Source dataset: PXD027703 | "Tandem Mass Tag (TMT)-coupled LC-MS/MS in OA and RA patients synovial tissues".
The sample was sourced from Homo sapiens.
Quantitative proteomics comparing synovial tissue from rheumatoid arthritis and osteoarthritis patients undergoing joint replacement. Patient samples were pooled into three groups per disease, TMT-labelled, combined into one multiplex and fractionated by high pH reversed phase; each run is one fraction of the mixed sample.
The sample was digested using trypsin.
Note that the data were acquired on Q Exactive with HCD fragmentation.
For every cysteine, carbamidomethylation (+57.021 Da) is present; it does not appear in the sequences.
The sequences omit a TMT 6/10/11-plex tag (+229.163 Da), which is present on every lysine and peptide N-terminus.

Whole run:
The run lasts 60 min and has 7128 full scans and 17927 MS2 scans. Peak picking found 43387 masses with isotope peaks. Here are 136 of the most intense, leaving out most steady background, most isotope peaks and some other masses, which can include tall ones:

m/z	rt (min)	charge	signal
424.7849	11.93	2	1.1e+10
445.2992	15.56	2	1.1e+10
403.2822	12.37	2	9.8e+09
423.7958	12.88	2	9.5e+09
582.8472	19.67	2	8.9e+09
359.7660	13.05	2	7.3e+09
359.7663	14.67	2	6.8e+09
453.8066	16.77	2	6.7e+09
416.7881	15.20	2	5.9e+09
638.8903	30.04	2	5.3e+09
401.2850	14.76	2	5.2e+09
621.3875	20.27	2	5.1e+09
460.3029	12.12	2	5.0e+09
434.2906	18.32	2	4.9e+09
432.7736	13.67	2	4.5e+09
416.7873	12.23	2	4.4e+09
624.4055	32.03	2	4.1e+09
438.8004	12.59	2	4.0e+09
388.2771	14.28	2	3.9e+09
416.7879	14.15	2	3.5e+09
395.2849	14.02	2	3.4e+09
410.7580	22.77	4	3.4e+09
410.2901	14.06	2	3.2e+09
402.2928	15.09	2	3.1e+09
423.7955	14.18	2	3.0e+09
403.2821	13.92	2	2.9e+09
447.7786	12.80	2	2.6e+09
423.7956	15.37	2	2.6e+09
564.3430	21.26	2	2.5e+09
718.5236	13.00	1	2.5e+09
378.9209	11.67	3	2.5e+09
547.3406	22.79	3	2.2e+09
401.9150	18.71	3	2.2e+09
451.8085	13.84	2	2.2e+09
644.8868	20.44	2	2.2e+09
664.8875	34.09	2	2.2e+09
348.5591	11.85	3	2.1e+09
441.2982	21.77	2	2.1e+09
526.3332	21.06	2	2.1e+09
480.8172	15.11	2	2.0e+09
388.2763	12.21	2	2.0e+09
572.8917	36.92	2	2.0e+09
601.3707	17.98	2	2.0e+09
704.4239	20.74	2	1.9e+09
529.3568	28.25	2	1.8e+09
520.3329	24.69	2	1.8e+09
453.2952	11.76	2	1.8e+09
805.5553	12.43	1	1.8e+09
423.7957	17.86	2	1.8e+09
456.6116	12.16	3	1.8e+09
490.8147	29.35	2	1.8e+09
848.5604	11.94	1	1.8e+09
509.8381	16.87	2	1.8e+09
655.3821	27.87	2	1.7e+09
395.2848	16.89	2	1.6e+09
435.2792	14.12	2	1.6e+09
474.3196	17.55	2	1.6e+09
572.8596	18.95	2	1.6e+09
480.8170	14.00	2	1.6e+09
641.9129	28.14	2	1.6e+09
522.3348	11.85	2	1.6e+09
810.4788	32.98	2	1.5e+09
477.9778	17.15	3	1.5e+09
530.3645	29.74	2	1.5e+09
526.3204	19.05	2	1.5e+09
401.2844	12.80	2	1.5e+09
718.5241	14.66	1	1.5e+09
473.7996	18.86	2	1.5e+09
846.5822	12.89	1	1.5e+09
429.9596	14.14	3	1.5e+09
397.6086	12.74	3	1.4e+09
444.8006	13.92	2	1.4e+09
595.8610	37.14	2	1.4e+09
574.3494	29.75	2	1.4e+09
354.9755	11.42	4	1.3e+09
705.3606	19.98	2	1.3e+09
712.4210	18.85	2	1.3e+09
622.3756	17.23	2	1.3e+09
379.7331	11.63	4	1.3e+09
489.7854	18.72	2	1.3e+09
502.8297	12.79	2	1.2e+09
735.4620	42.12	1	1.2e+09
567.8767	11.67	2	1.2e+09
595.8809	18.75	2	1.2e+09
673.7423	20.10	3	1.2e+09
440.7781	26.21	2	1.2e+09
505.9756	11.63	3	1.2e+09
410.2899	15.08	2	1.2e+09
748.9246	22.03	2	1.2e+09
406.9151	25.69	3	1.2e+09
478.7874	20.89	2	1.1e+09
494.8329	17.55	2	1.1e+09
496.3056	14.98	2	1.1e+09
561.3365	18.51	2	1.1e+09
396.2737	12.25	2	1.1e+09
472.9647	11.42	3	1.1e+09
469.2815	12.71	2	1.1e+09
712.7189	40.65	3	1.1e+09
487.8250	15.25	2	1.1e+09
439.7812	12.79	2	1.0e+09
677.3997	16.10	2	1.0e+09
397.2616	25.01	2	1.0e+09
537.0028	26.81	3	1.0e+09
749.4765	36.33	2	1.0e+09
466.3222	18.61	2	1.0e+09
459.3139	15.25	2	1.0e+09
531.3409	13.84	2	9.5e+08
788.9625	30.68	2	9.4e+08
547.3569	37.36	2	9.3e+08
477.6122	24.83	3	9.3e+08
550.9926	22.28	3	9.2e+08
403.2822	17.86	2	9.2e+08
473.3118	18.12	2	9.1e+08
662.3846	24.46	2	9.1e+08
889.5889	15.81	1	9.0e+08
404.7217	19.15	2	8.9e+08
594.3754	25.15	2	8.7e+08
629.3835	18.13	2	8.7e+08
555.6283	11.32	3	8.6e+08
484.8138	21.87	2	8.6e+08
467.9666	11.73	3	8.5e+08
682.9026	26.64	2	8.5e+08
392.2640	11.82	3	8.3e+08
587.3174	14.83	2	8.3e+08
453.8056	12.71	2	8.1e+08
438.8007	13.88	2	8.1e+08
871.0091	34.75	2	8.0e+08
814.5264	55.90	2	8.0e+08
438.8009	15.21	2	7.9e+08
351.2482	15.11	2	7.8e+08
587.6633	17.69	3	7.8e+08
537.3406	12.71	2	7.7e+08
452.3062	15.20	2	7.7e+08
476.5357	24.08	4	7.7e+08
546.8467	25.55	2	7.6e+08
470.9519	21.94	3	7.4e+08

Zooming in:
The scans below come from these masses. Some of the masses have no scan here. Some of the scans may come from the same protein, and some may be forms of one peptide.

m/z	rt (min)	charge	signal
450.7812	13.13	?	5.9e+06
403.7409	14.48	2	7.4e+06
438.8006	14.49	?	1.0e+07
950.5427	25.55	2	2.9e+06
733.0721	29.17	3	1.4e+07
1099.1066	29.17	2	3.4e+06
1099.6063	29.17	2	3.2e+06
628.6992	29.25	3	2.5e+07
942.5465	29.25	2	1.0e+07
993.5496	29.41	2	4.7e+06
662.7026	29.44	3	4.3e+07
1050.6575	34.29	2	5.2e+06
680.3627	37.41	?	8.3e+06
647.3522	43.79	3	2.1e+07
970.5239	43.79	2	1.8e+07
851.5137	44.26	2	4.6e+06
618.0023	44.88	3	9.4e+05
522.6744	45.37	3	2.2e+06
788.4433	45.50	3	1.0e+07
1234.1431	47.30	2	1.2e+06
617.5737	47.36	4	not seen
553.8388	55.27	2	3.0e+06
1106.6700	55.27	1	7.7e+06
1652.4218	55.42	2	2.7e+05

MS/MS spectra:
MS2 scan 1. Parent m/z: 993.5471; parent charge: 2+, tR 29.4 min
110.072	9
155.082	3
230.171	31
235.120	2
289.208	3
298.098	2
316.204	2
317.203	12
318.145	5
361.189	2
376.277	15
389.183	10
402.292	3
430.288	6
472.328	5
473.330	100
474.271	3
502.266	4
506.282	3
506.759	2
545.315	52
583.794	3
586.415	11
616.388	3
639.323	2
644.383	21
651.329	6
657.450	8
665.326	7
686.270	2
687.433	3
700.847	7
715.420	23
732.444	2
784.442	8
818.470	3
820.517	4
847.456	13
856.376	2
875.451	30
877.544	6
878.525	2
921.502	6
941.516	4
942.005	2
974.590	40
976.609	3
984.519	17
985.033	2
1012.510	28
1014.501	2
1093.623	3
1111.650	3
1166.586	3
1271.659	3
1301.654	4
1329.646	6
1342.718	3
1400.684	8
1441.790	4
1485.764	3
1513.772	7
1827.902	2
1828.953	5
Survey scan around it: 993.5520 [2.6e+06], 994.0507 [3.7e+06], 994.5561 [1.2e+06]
Interpreted peaks: 376.277 is y1, 473.330 is y2, 586.415 is y3, 657.450 is y4, 820.517 is y5, 877.544 is y6, 974.590 is y7, 1111.650 is y8, 1342.718 is y10, 1441.790 is y11, 317.203 is b1, 430.288 is b2, 545.315 is b3, 644.383 is b4, 715.420 is b5, 875.451 is b6, 1012.510 is b7, 506.759 is b7 2+, 1166.586 is b9, 583.794 is b9 2+, 1329.646 is b10, 665.326 is b10 2+, 1400.684 is b11, 700.847 is b11 2+, 1513.772 is b12, 289.208 is a1, 402.292 is a2, 616.388 is a4, 847.456 is a6, 984.519 is a7, 1301.654 is a10, 985.033 is prec-NH3 2+, 155.082 is internal PG, 235.120 is internal HP, 298.098 is internal CH, 318.145 is internal PGY, 389.183 is internal PGYA, 502.266 is internal PGYAL, 110.072 is Imm-H, 230.171 is tag ion
Best hit: SIDVACHPGYALPK
Match confidence: very high, 99%

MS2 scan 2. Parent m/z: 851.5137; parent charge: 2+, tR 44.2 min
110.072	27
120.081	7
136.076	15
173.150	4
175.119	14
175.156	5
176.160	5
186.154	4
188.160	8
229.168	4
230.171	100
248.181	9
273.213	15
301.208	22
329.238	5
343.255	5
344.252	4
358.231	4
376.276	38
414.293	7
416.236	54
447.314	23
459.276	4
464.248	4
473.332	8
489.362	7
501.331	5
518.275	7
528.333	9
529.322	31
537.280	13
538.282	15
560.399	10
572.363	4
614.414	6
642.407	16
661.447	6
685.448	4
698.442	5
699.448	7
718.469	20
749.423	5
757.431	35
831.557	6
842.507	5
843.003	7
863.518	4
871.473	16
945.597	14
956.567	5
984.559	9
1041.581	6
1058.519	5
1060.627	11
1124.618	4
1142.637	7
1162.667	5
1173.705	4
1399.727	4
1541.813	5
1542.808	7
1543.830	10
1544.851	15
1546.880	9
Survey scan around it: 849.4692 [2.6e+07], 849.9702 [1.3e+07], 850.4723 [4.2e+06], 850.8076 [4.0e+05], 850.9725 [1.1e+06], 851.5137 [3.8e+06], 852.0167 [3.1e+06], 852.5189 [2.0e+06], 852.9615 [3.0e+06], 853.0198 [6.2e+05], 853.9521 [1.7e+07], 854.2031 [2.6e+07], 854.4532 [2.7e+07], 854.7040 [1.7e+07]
Interpreted peaks: 376.276 is y1, 447.314 is y2, 560.399 is y3, 661.447 is y4, 718.469 is y5, 831.557 is y6, 945.597 is y7, 1060.627 is y8, 1173.705 is y9, 301.208 is b1, 416.236 is b2, 529.322 is b3, 642.407 is b4, 757.431 is b5, 871.473 is b6, 984.559 is b7, 1041.581 is b8, 1142.637 is b9, 1124.618 is b9-H2O, 273.213 is a1, 501.331 is a3, 956.567 is a7, 842.507 is prec-H2O 2+, 843.003 is prec-NH3 2+, 230.171 is tag ion
Best hit: ADLIN(deam)NLGTIAK
Match confidence: very high, 99%

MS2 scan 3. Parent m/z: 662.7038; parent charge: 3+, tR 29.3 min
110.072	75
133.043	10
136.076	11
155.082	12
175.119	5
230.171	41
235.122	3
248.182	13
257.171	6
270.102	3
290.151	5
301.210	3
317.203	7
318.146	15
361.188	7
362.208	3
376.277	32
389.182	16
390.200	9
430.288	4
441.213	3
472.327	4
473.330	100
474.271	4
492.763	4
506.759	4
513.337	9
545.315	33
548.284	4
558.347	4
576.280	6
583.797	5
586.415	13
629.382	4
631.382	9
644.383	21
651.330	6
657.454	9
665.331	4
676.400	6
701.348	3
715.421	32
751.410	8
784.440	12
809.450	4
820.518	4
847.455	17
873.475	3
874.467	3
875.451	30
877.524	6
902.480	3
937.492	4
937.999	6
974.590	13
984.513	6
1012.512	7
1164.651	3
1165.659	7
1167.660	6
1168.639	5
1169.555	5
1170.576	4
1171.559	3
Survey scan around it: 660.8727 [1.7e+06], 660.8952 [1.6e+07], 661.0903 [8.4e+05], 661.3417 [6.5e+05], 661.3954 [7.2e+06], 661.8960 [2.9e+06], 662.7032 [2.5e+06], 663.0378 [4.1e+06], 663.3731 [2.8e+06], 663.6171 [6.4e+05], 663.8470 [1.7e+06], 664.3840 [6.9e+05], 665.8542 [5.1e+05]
The same neutral mass as scan 1, in a different charge state and at about the same time. Shared peaks include scan 1's b9 2+, b10 2+, y1, y2, y3, y4, y5 and y7.
Interpreted peaks: 376.277 is y1, 473.330 is y2, 586.415 is y3, 657.454 is y4, 820.518 is y5, 974.590 is y7, 317.203 is b1, 430.288 is b2, 545.315 is b3, 644.383 is b4, 715.421 is b5, 875.451 is b6, 1012.512 is b7, 506.759 is b7 2+, 583.797 is b9 2+, 665.331 is b10 2+, 847.455 is a6, 984.513 is a7, 155.082 is internal PG, 235.122 is internal HP, 318.146 is internal PGY, 389.182 is internal PGYA, 110.072 is Imm-H, 133.043 is Imm-C(cam), 136.076 is Imm-Y, 230.171 is tag ion
Best hit: SIDVACHPGYALPK
Match confidence: very high, 99%

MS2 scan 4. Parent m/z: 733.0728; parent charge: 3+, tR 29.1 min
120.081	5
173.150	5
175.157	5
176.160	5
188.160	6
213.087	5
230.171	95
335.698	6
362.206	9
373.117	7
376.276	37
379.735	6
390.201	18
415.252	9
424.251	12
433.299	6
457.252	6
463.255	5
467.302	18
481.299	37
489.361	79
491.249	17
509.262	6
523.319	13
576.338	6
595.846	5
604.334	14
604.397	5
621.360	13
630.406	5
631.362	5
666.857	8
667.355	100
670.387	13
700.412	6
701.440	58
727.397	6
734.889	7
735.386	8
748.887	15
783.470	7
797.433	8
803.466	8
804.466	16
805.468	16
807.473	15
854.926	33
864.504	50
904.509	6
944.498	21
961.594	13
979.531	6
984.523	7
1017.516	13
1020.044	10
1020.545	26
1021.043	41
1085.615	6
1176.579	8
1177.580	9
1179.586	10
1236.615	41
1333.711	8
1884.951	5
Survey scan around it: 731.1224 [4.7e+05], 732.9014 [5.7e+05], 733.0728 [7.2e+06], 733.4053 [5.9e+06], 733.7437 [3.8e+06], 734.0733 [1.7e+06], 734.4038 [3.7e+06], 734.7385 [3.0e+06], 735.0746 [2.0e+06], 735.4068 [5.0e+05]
Interpreted peaks: 376.276 is y1, 489.361 is y2, 701.440 is y4, 864.504 is y5, 979.531 is y6, 1236.615 is y8, 797.433 is y9 2+, 904.509 is y11 2+, 390.201 is b1, 491.249 is b2, 604.334 is b3, 961.594 is b4, 481.299 is b4 2+, 1333.711 is b7, 667.355 is b7 2+, 748.887 is b8 2+, 854.926 is b10 2+, 362.206 is a1, 463.255 is a2, 576.338 is a3, 727.397 is prec-NH3 3+, 213.087 is internal PD, 373.117 is internal PCD, 230.171 is tag ion
Best hit: CTLKPCDYPDIK
Match confidence: very high, 99%

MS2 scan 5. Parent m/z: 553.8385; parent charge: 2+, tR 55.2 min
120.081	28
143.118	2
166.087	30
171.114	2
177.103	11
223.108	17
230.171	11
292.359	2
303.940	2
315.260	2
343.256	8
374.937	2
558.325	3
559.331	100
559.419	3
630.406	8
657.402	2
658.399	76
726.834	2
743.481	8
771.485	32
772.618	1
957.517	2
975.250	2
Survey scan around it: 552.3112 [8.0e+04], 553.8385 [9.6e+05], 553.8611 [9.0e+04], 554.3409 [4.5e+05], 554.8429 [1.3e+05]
Interpreted peaks: 166.087 is y1, 223.108 is y2, 343.256 is b1, 559.331 is b3, 658.399 is b4, 771.485 is b5, 315.260 is a1, 630.406 is a4, 143.118 is internal IG-CO, 171.114 is internal IG, 120.081 is Imm-F, 230.171 is tag ion
Best hit: ITDVIIGF
Match confidence: very high, 99%

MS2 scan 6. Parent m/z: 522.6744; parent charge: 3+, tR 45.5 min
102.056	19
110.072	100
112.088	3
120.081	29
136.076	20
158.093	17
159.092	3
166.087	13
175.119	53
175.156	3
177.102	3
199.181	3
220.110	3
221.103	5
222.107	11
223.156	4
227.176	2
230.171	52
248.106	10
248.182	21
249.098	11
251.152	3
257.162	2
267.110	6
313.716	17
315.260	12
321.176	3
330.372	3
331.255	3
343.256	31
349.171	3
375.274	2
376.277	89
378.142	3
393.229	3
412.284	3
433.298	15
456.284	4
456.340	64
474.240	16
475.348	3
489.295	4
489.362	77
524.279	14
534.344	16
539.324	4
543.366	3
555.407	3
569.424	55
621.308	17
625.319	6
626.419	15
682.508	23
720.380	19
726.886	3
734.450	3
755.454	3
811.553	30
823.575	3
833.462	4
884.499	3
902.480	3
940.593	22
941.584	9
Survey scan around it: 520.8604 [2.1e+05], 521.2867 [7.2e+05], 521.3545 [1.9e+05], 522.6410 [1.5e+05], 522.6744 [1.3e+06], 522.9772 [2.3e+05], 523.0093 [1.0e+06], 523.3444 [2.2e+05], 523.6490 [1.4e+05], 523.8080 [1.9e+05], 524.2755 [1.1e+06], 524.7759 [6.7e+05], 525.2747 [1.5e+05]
Interpreted peaks: 376.277 is y1, 489.362 is y2, 626.419 is y3, 313.716 is y3 2+, 884.499 is y5, 343.256 is b1, 456.340 is b2, 569.424 is b3, 682.508 is b4, 811.553 is b5, 940.593 is b6, 539.324 is b7 2+, 315.260 is a1, 199.181 is internal II-CO, 223.156 is internal HL-CO, 227.176 is internal II, 249.098 is internal EH-H2O, 251.152 is internal HL, 267.110 is internal EH, 102.056 is Imm-E, 110.072 is Imm-H, 230.171 is tag ion
Best hit: LIILEEHLK
Match confidence: very high, 99%

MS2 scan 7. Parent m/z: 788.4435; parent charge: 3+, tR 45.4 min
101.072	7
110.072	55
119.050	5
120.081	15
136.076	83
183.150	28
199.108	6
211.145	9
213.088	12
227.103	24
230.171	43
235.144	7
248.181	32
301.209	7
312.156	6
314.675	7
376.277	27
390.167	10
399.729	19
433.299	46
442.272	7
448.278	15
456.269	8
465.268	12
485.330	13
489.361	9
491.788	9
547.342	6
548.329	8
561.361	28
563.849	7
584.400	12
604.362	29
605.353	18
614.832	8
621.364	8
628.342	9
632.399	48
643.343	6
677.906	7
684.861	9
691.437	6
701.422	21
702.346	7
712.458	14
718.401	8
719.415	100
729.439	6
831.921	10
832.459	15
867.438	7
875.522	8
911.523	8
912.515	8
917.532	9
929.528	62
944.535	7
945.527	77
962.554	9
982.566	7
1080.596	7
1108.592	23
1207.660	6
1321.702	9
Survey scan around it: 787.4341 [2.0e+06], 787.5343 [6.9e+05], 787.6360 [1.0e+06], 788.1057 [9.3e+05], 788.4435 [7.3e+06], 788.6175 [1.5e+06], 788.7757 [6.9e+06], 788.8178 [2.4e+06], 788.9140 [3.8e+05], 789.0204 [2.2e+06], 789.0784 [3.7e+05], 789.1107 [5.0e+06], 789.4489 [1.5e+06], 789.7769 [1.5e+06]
Interpreted peaks: 376.277 is y1, 433.299 is y2, 547.342 is y3, 604.362 is y4, 929.528 is y7, 465.268 is y7 2+, 301.209 is b1, 448.278 is b2, 561.361 is b3, 632.399 is b4, 945.527 is b7, 1108.592 is b8, 1207.660 is b9, 1321.702 is b10, 701.422 is b5-H2O, 917.532 is a7, 1080.596 is a8, 183.150 is internal LP-CO, 199.108 is internal PE-CO, 211.145 is internal LP, 227.103 is internal PE, 390.167 is internal PEY, 120.081 is Imm-F, 136.076 is Imm-Y, 230.171 is tag ion
Best hit: AFLASPEYVNLPIN(deam)GNGK
Match confidence: low, 50%
Could also be: AFLASPEYVNLPINGN(deam)GK (very low, 20%)

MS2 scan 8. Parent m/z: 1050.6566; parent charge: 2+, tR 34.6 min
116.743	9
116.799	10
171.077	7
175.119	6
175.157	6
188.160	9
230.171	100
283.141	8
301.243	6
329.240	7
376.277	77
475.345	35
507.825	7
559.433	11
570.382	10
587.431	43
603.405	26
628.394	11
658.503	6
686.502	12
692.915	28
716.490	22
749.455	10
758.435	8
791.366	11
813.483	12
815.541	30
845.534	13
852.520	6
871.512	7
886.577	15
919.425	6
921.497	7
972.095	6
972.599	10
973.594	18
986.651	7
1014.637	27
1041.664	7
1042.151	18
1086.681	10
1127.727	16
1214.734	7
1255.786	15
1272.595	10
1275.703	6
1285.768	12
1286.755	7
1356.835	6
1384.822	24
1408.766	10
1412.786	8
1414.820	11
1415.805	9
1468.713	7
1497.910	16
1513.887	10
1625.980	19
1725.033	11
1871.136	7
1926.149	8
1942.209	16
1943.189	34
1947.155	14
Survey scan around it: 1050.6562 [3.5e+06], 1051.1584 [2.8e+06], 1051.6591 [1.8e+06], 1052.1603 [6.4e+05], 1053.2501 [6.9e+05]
Interpreted peaks: 376.277 is y1, 475.345 is y2, 603.405 is y3, 716.490 is y4, 845.534 is y5, 973.594 is y6, 1086.681 is y7, 1214.734 is y8, 1285.768 is y9, 1414.820 is y10, 1513.887 is y11, 587.431 is b1, 686.502 is b2, 815.541 is b3, 886.577 is b4, 1014.637 is b5, 1127.727 is b6, 1255.786 is b7, 628.394 is b7 2+, 1384.822 is b8, 692.915 is b8 2+, 1497.910 is b9, 749.455 is b9 2+, 1625.980 is b10, 813.483 is b10 2+, 1725.033 is b11, 559.433 is a1, 658.503 is a2, 1356.835 is a8, 1041.664 is prec-H2O 2+, 1042.151 is prec-NH3 2+, 230.171 is tag ion
Best hit: KVEAQLQELQVK
Match confidence: very high, 99%

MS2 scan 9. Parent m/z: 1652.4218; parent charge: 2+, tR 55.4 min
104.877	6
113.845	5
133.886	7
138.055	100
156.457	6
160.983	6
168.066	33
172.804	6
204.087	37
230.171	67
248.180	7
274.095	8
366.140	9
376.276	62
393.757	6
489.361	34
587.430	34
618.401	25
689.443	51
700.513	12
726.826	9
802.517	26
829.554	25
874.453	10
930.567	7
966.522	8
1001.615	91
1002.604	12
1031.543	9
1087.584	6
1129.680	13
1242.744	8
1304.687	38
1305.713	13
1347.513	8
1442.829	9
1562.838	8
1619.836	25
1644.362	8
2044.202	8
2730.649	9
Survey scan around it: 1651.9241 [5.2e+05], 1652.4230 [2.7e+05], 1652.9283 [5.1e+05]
Interpreted peaks: 376.276 is y1, 489.361 is y2, 618.401 is y3, 689.443 is y4, 802.517 is y5, 930.567 is y6, 1129.680 is y8, 1242.744 is y9, 1442.829 is y11, 587.430 is b1, 700.513 is b2, 829.554 is b3, 1001.615 is b5, 1304.687 is b8, 1619.836 is b11, 874.453 is b12 2+, 966.522 is b14 2+, 1087.584 is b16 2+, 230.171 is tag ion
Best hit: KLEGDSTDLSDQIAELQAQIAELK isolated at M+1
Match confidence: very high, 99%

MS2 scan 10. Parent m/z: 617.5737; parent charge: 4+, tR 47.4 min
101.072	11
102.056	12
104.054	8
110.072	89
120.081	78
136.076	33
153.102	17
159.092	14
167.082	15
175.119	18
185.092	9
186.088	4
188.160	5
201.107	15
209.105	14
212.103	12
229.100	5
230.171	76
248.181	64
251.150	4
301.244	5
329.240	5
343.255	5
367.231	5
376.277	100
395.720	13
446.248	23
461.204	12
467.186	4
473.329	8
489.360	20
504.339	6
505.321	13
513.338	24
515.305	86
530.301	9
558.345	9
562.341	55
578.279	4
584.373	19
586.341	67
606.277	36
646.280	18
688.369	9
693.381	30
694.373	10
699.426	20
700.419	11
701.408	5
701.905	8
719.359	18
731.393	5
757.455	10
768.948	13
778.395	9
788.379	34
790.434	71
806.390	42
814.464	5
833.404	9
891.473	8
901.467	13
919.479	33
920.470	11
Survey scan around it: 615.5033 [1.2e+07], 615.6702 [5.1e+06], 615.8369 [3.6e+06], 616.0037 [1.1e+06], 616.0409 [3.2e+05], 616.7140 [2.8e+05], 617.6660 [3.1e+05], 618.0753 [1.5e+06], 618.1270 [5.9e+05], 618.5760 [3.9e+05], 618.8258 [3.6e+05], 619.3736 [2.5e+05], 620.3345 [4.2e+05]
Interpreted peaks: 376.277 is y1, 505.321 is y2, 562.341 is y3, 693.381 is y4, 790.434 is y5, 395.720 is y5 2+, 446.248 is b2, 606.277 is b3, 719.359 is b4, 806.390 is b5, 919.479 is b6, 788.379 is b5-H2O, 901.467 is b6-H2O, 578.279 is a3, 778.395 is a5, 167.082 is internal PS-H2O, 185.092 is internal PS, 186.088 is internal NA, 201.107 is internal PM-CO, 229.100 is internal PM, 461.204 is internal PSFE, 646.280 is internal PSFENA, 102.056 is Imm-E, 104.054 is Imm-M, 120.081 is Imm-F, 230.171 is tag ion
Best hit: TDCLSLPSFENAIPMGEK
Match confidence: very high, 99%

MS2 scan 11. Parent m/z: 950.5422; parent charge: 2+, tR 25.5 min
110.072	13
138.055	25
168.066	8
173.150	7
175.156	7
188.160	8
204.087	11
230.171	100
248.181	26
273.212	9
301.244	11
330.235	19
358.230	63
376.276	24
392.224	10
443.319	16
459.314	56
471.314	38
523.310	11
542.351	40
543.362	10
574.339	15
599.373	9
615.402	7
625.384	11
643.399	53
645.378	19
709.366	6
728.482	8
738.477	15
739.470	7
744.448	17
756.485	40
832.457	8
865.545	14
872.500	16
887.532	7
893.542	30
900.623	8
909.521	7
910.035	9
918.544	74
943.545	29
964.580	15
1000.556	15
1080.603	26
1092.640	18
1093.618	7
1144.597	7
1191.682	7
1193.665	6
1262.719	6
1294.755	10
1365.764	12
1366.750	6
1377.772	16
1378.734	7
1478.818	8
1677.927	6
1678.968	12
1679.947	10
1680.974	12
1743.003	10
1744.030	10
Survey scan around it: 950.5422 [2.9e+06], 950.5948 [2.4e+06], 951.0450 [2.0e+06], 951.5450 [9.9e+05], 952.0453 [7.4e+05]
Interpreted peaks: 376.276 is y1, 523.310 is y2, 1144.597 is y8, 358.230 is b1, 471.314 is b2, 542.351 is b3, 643.399 is b4, 756.485 is b5, 893.542 is b6, 964.580 is b7, 1092.640 is b8, 1377.772 is b11, 459.314 is y2-CH4SO, 574.339 is y3-CH4SO, 645.378 is y4-CH4SO, 744.448 is y5-CH4SO, 872.500 is y6-CH4SO, 943.545 is y7-CH4SO, 1080.603 is y8-CH4SO, 1365.764 is y11-CH4SO, 625.384 is b4-H2O, 738.477 is b5-H2O, 330.235 is a1, 443.319 is a2, 615.402 is a4, 865.545 is a6, 918.544 is prec-CH4SO 2+, 110.072 is Imm-H, 230.171 is tag ion
Best hit: QIATLHAQVADM(ox)K
Match confidence: very high, 99%

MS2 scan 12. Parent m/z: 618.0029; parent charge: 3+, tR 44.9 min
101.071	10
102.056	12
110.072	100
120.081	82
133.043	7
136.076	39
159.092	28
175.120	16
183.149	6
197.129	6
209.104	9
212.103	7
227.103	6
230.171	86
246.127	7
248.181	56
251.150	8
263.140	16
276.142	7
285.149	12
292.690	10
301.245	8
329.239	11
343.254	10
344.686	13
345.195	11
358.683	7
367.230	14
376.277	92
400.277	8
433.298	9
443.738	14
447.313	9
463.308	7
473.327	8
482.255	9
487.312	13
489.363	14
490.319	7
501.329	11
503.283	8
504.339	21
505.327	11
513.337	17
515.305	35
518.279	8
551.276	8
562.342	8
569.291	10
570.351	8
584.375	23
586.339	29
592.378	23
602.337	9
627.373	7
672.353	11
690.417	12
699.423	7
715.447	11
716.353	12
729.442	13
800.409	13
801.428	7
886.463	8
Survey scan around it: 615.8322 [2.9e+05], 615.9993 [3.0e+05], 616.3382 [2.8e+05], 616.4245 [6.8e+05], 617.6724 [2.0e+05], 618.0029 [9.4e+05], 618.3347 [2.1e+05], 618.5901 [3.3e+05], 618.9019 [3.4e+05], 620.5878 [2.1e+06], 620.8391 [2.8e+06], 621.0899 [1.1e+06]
Interpreted peaks: 376.277 is y1, 504.339 is y2, 690.417 is y3, 345.195 is b1, 482.255 is b2, 569.291 is b3, 285.149 is b3 2+, 716.353 is b4, 358.683 is b4 2+, 886.463 is b6, 443.738 is b6 2+, 487.312 is y2-NH3, 551.276 is b3-H2O, 276.142 is b3-H2O 2+, 101.071 is Imm-Q, 102.056 is Imm-E, 110.072 is Imm-H, 120.081 is Imm-F, 159.092 is Imm-W, 230.171 is tag ion
Best hit: DHSFLGFEWQK
Match confidence: very high, 99%

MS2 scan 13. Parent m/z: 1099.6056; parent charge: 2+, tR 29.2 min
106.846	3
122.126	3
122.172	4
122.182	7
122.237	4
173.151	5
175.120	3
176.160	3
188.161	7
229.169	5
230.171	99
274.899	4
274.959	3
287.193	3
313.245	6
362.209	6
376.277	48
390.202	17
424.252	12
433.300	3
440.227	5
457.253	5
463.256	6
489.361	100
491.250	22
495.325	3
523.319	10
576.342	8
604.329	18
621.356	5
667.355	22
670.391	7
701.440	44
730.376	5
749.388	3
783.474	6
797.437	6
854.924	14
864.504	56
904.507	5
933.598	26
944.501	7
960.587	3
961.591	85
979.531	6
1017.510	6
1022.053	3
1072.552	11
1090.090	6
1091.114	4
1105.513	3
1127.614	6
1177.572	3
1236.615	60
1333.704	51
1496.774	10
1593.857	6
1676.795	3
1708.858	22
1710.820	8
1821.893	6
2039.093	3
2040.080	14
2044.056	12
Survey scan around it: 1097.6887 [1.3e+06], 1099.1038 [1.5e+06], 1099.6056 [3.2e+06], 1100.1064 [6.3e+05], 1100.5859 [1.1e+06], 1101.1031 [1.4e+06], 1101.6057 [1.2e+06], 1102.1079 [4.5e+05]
Interpreted peaks: 376.277 is y1, 489.361 is y2, 701.440 is y4, 864.504 is y5, 979.531 is y6, 1236.615 is y8, 797.437 is y9 2+, 904.507 is y11 2+, 390.202 is b1, 491.250 is b2, 604.329 is b3, 961.591 is b4, 1333.704 is b7, 667.355 is b7 2+, 1496.774 is b8, 1708.858 is b10, 854.924 is b10 2+, 362.209 is a1, 463.256 is a2, 576.342 is a3, 933.598 is a4, 1090.090 is prec-H2O 2+, 730.376 is internal KPCD, 230.171 is tag ion
Best hit: CTLKPCDYPDIK isolated at M+1
Match confidence: very high, 99%

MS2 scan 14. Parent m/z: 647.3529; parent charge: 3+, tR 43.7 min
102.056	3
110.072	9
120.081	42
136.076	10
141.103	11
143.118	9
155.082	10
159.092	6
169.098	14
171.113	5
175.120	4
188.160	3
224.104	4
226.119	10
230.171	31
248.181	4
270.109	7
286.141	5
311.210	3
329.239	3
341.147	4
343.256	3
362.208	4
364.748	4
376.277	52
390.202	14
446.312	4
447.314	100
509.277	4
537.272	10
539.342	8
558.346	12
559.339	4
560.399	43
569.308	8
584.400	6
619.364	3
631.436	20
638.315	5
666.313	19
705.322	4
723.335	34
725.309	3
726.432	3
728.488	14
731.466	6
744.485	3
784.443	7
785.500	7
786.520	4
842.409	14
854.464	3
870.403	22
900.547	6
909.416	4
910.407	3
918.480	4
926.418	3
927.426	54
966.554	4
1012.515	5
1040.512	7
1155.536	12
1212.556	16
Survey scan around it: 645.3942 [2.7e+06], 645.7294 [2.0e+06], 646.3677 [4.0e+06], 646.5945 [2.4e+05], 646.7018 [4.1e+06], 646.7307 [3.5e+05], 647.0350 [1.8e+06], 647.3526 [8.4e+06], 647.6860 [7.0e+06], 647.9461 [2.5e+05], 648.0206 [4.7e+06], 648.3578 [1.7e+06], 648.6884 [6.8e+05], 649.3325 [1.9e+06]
Interpreted peaks: 376.277 is y1, 447.314 is y2, 560.399 is y3, 631.436 is y4, 728.488 is y5, 364.748 is y5 2+, 390.202 is b1, 537.272 is b2, 666.313 is b3, 723.335 is b4, 870.403 is b5, 927.426 is b6, 1040.512 is b7, 1155.536 is b8, 1212.556 is b9, 705.322 is b4-H2O, 909.416 is b6-H2O, 362.208 is a1, 509.277 is a2, 638.315 is a3, 842.409 is a5, 1012.515 is a7, 141.103 is internal PA-CO, 143.118 is internal GI-CO, 155.082 is internal GP, 169.098 is internal PA, 171.113 is internal GI, 226.119 is internal GPA, 270.109 is internal DGP, 286.141 is internal GID, 341.147 is internal DGPA, 102.056 is Imm-E, 120.081 is Imm-F, 230.171 is tag ion
Best hit: CFEGFGIDGPAIAK
Match confidence: very high, 99%

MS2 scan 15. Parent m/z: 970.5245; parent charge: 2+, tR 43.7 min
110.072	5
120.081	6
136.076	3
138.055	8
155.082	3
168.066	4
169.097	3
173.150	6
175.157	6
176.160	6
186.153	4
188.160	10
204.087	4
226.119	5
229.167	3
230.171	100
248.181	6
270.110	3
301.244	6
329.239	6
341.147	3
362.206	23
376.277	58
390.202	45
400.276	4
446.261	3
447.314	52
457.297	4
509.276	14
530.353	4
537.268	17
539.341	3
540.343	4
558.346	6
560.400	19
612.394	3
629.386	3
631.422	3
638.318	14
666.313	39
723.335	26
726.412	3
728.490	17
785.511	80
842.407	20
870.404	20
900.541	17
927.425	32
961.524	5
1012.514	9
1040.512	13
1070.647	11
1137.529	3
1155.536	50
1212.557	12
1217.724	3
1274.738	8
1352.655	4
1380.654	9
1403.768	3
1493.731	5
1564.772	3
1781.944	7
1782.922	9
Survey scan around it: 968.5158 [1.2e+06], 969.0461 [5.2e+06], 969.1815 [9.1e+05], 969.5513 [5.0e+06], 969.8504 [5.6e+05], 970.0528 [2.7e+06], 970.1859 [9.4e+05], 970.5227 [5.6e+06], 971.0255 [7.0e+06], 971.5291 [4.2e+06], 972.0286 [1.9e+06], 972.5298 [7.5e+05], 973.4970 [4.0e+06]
Same neutral mass as scan 14, at another charge and at about the same time. Recurring here: scan 14's b6, b7, b8, b9, y1, y2, y3 and y5.
Interpreted peaks: 376.277 is y1, 447.314 is y2, 560.400 is y3, 728.490 is y5, 785.511 is y6, 900.541 is y7, 1070.647 is y9, 1274.738 is y11, 1403.768 is y12, 390.202 is b1, 537.268 is b2, 666.313 is b3, 723.335 is b4, 870.404 is b5, 927.425 is b6, 1040.512 is b7, 1155.536 is b8, 1212.557 is b9, 1380.654 is b11, 1493.731 is b12, 1564.772 is b13, 1137.529 is b8-H2O, 362.206 is a1, 509.276 is a2, 638.318 is a3, 842.407 is a5, 1012.514 is a7, 1352.655 is a11, 961.524 is prec-H2O 2+, 155.082 is internal GP, 169.097 is internal PA, 226.119 is internal GPA, 270.110 is internal DGP, 341.147 is internal DGPA, 120.081 is Imm-F, 230.171 is tag ion
Best hit: CFEGFGIDGPAIAK
Match confidence: very high, 99%

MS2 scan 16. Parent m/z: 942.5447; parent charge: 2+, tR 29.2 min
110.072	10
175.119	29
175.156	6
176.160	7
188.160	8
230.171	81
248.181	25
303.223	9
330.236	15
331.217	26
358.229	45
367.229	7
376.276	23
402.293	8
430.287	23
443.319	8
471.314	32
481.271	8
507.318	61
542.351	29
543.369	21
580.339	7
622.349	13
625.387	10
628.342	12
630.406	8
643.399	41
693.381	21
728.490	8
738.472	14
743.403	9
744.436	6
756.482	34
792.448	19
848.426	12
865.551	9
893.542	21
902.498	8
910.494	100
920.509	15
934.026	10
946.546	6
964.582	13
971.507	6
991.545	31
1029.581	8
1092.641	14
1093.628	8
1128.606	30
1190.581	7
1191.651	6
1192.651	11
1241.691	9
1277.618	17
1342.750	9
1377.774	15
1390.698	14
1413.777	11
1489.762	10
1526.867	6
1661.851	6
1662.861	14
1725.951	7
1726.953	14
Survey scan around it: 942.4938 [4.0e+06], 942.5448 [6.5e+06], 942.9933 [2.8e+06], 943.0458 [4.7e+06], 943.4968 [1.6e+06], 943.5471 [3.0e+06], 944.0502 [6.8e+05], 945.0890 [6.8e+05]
Relative to scan 11, this peptide measures about 15.99 Da lighter. The peaks in common include that scan's b3, b4, b5, b6, b7, b8, b11 and y1. Shifted by that mass: that scan's y2 to 507.318, y8 to 1128.606.
Interpreted peaks: 376.276 is y1, 507.318 is y2, 622.349 is y3, 693.381 is y4, 792.448 is y5, 920.509 is y6, 991.545 is y7, 1128.606 is y8, 1241.691 is y9, 1413.777 is y11, 1526.867 is y12, 358.229 is b1, 471.314 is b2, 542.351 is b3, 643.399 is b4, 756.482 is b5, 893.542 is b6, 964.582 is b7, 1092.641 is b8, 1377.774 is b11, 902.498 is y6-H2O, 625.387 is b4-H2O, 738.472 is b5-H2O, 330.236 is a1, 443.319 is a2, 728.490 is a5, 865.551 is a6, 934.026 is prec-NH3 2+, 110.072 is Imm-H, 230.171 is tag ion
Best hit: QIATLHAQVADMK
Match confidence: very high, 99%

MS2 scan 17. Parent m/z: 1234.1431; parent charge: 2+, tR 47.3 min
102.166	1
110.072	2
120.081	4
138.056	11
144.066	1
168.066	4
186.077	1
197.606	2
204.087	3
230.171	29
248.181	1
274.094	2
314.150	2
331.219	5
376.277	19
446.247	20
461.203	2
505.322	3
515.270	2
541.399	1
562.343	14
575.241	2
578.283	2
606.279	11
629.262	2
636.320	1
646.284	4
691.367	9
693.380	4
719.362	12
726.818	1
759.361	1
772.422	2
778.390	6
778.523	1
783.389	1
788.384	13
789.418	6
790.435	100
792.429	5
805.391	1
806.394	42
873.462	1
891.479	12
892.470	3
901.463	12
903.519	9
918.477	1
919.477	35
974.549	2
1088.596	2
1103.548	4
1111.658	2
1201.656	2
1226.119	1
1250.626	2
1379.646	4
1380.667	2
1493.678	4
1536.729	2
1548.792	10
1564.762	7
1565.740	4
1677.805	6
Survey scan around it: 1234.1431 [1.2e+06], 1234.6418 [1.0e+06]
The same neutral mass as scan 10, in a different charge state and at about the same time. Recurring here: that scan's b4, b5, b6, y1, y2, y3, y4 and y5.
Interpreted peaks: 376.277 is y1, 505.322 is y2, 562.343 is y3, 693.380 is y4, 790.435 is y5, 903.519 is y6, 974.549 is y7, 1088.596 is y8, 1548.792 is y12, 331.219 is b1, 446.247 is b2, 606.279 is b3, 719.362 is b4, 806.394 is b5, 919.477 is b6, 1103.548 is b8, 1250.626 is b9, 1564.762 is b12, 772.422 is y5-H2O, 788.384 is b5-H2O, 901.463 is b6-H2O, 578.283 is a3, 691.367 is a4, 891.479 is a6, 461.203 is internal PSFE, 646.284 is internal PSFENA, 120.081 is Imm-F, 230.171 is tag ion
Best hit: TDCLSLPSFENAIPMGEK
Match confidence: very high, 99%

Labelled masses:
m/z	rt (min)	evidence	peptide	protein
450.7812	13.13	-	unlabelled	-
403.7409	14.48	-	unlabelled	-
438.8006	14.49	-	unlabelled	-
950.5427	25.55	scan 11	QIATLHAQVADM(ox)K	MYH9
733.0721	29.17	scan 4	CTLKPCDYPDIK	CFH
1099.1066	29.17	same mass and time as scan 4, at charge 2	CTLKPCDYPDIK	CFH
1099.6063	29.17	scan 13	CTLKPCDYPDIK isolated at M+1	CFH
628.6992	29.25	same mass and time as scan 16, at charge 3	QIATLHAQVADMK	MYH9
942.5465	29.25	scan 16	QIATLHAQVADMK	MYH9
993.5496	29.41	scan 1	SIDVACHPGYALPK	CFH
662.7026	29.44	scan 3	SIDVACHPGYALPK	CFH
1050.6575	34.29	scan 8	KVEAQLQELQVK	MYH9
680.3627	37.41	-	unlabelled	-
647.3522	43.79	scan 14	CFEGFGIDGPAIAK	CFH
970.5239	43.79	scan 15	CFEGFGIDGPAIAK	CFH
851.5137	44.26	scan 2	ADLIN(deam)NLGTIAK	HSP90AA1 (or a close relative)
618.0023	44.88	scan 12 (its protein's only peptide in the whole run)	DHSFLGFEWQK	SKAP2 (rests on one peptide)
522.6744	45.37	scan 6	LIILEEHLK	CFH
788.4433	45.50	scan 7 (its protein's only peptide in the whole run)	AFLASPEYVNLPIN(deam)GNGK (only a guess)	GSTP1, if the peptide is right (rests on one peptide)
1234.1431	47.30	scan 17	TDCLSLPSFENAIPMGEK	CFH
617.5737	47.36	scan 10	TDCLSLPSFENAIPMGEK	CFH
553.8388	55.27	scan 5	ITDVIIGF	MYH9
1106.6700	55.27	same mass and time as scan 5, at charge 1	ITDVIIGF	MYH9
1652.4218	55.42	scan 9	KLEGDSTDLSDQIAELQAQIAELK isolated at M+1	MYH9

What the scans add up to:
- Scans 1, 3, 4, 6, 10, 13, 14, 15 and 17: 5 peptides of Complement factor H (CFH, P08603). These scans cover residues 320-331, 411-424, 758-766, 959-972 and 987-1004 of its 1231 residues.
- Scans 5, 8, 9, 11 and 16: 4 peptides of Myosin-9 (MYH9, P35579). These scans cover residues 779-786, 1052-1075, 1249-1260 and 1358-1370 of its 1960 residues.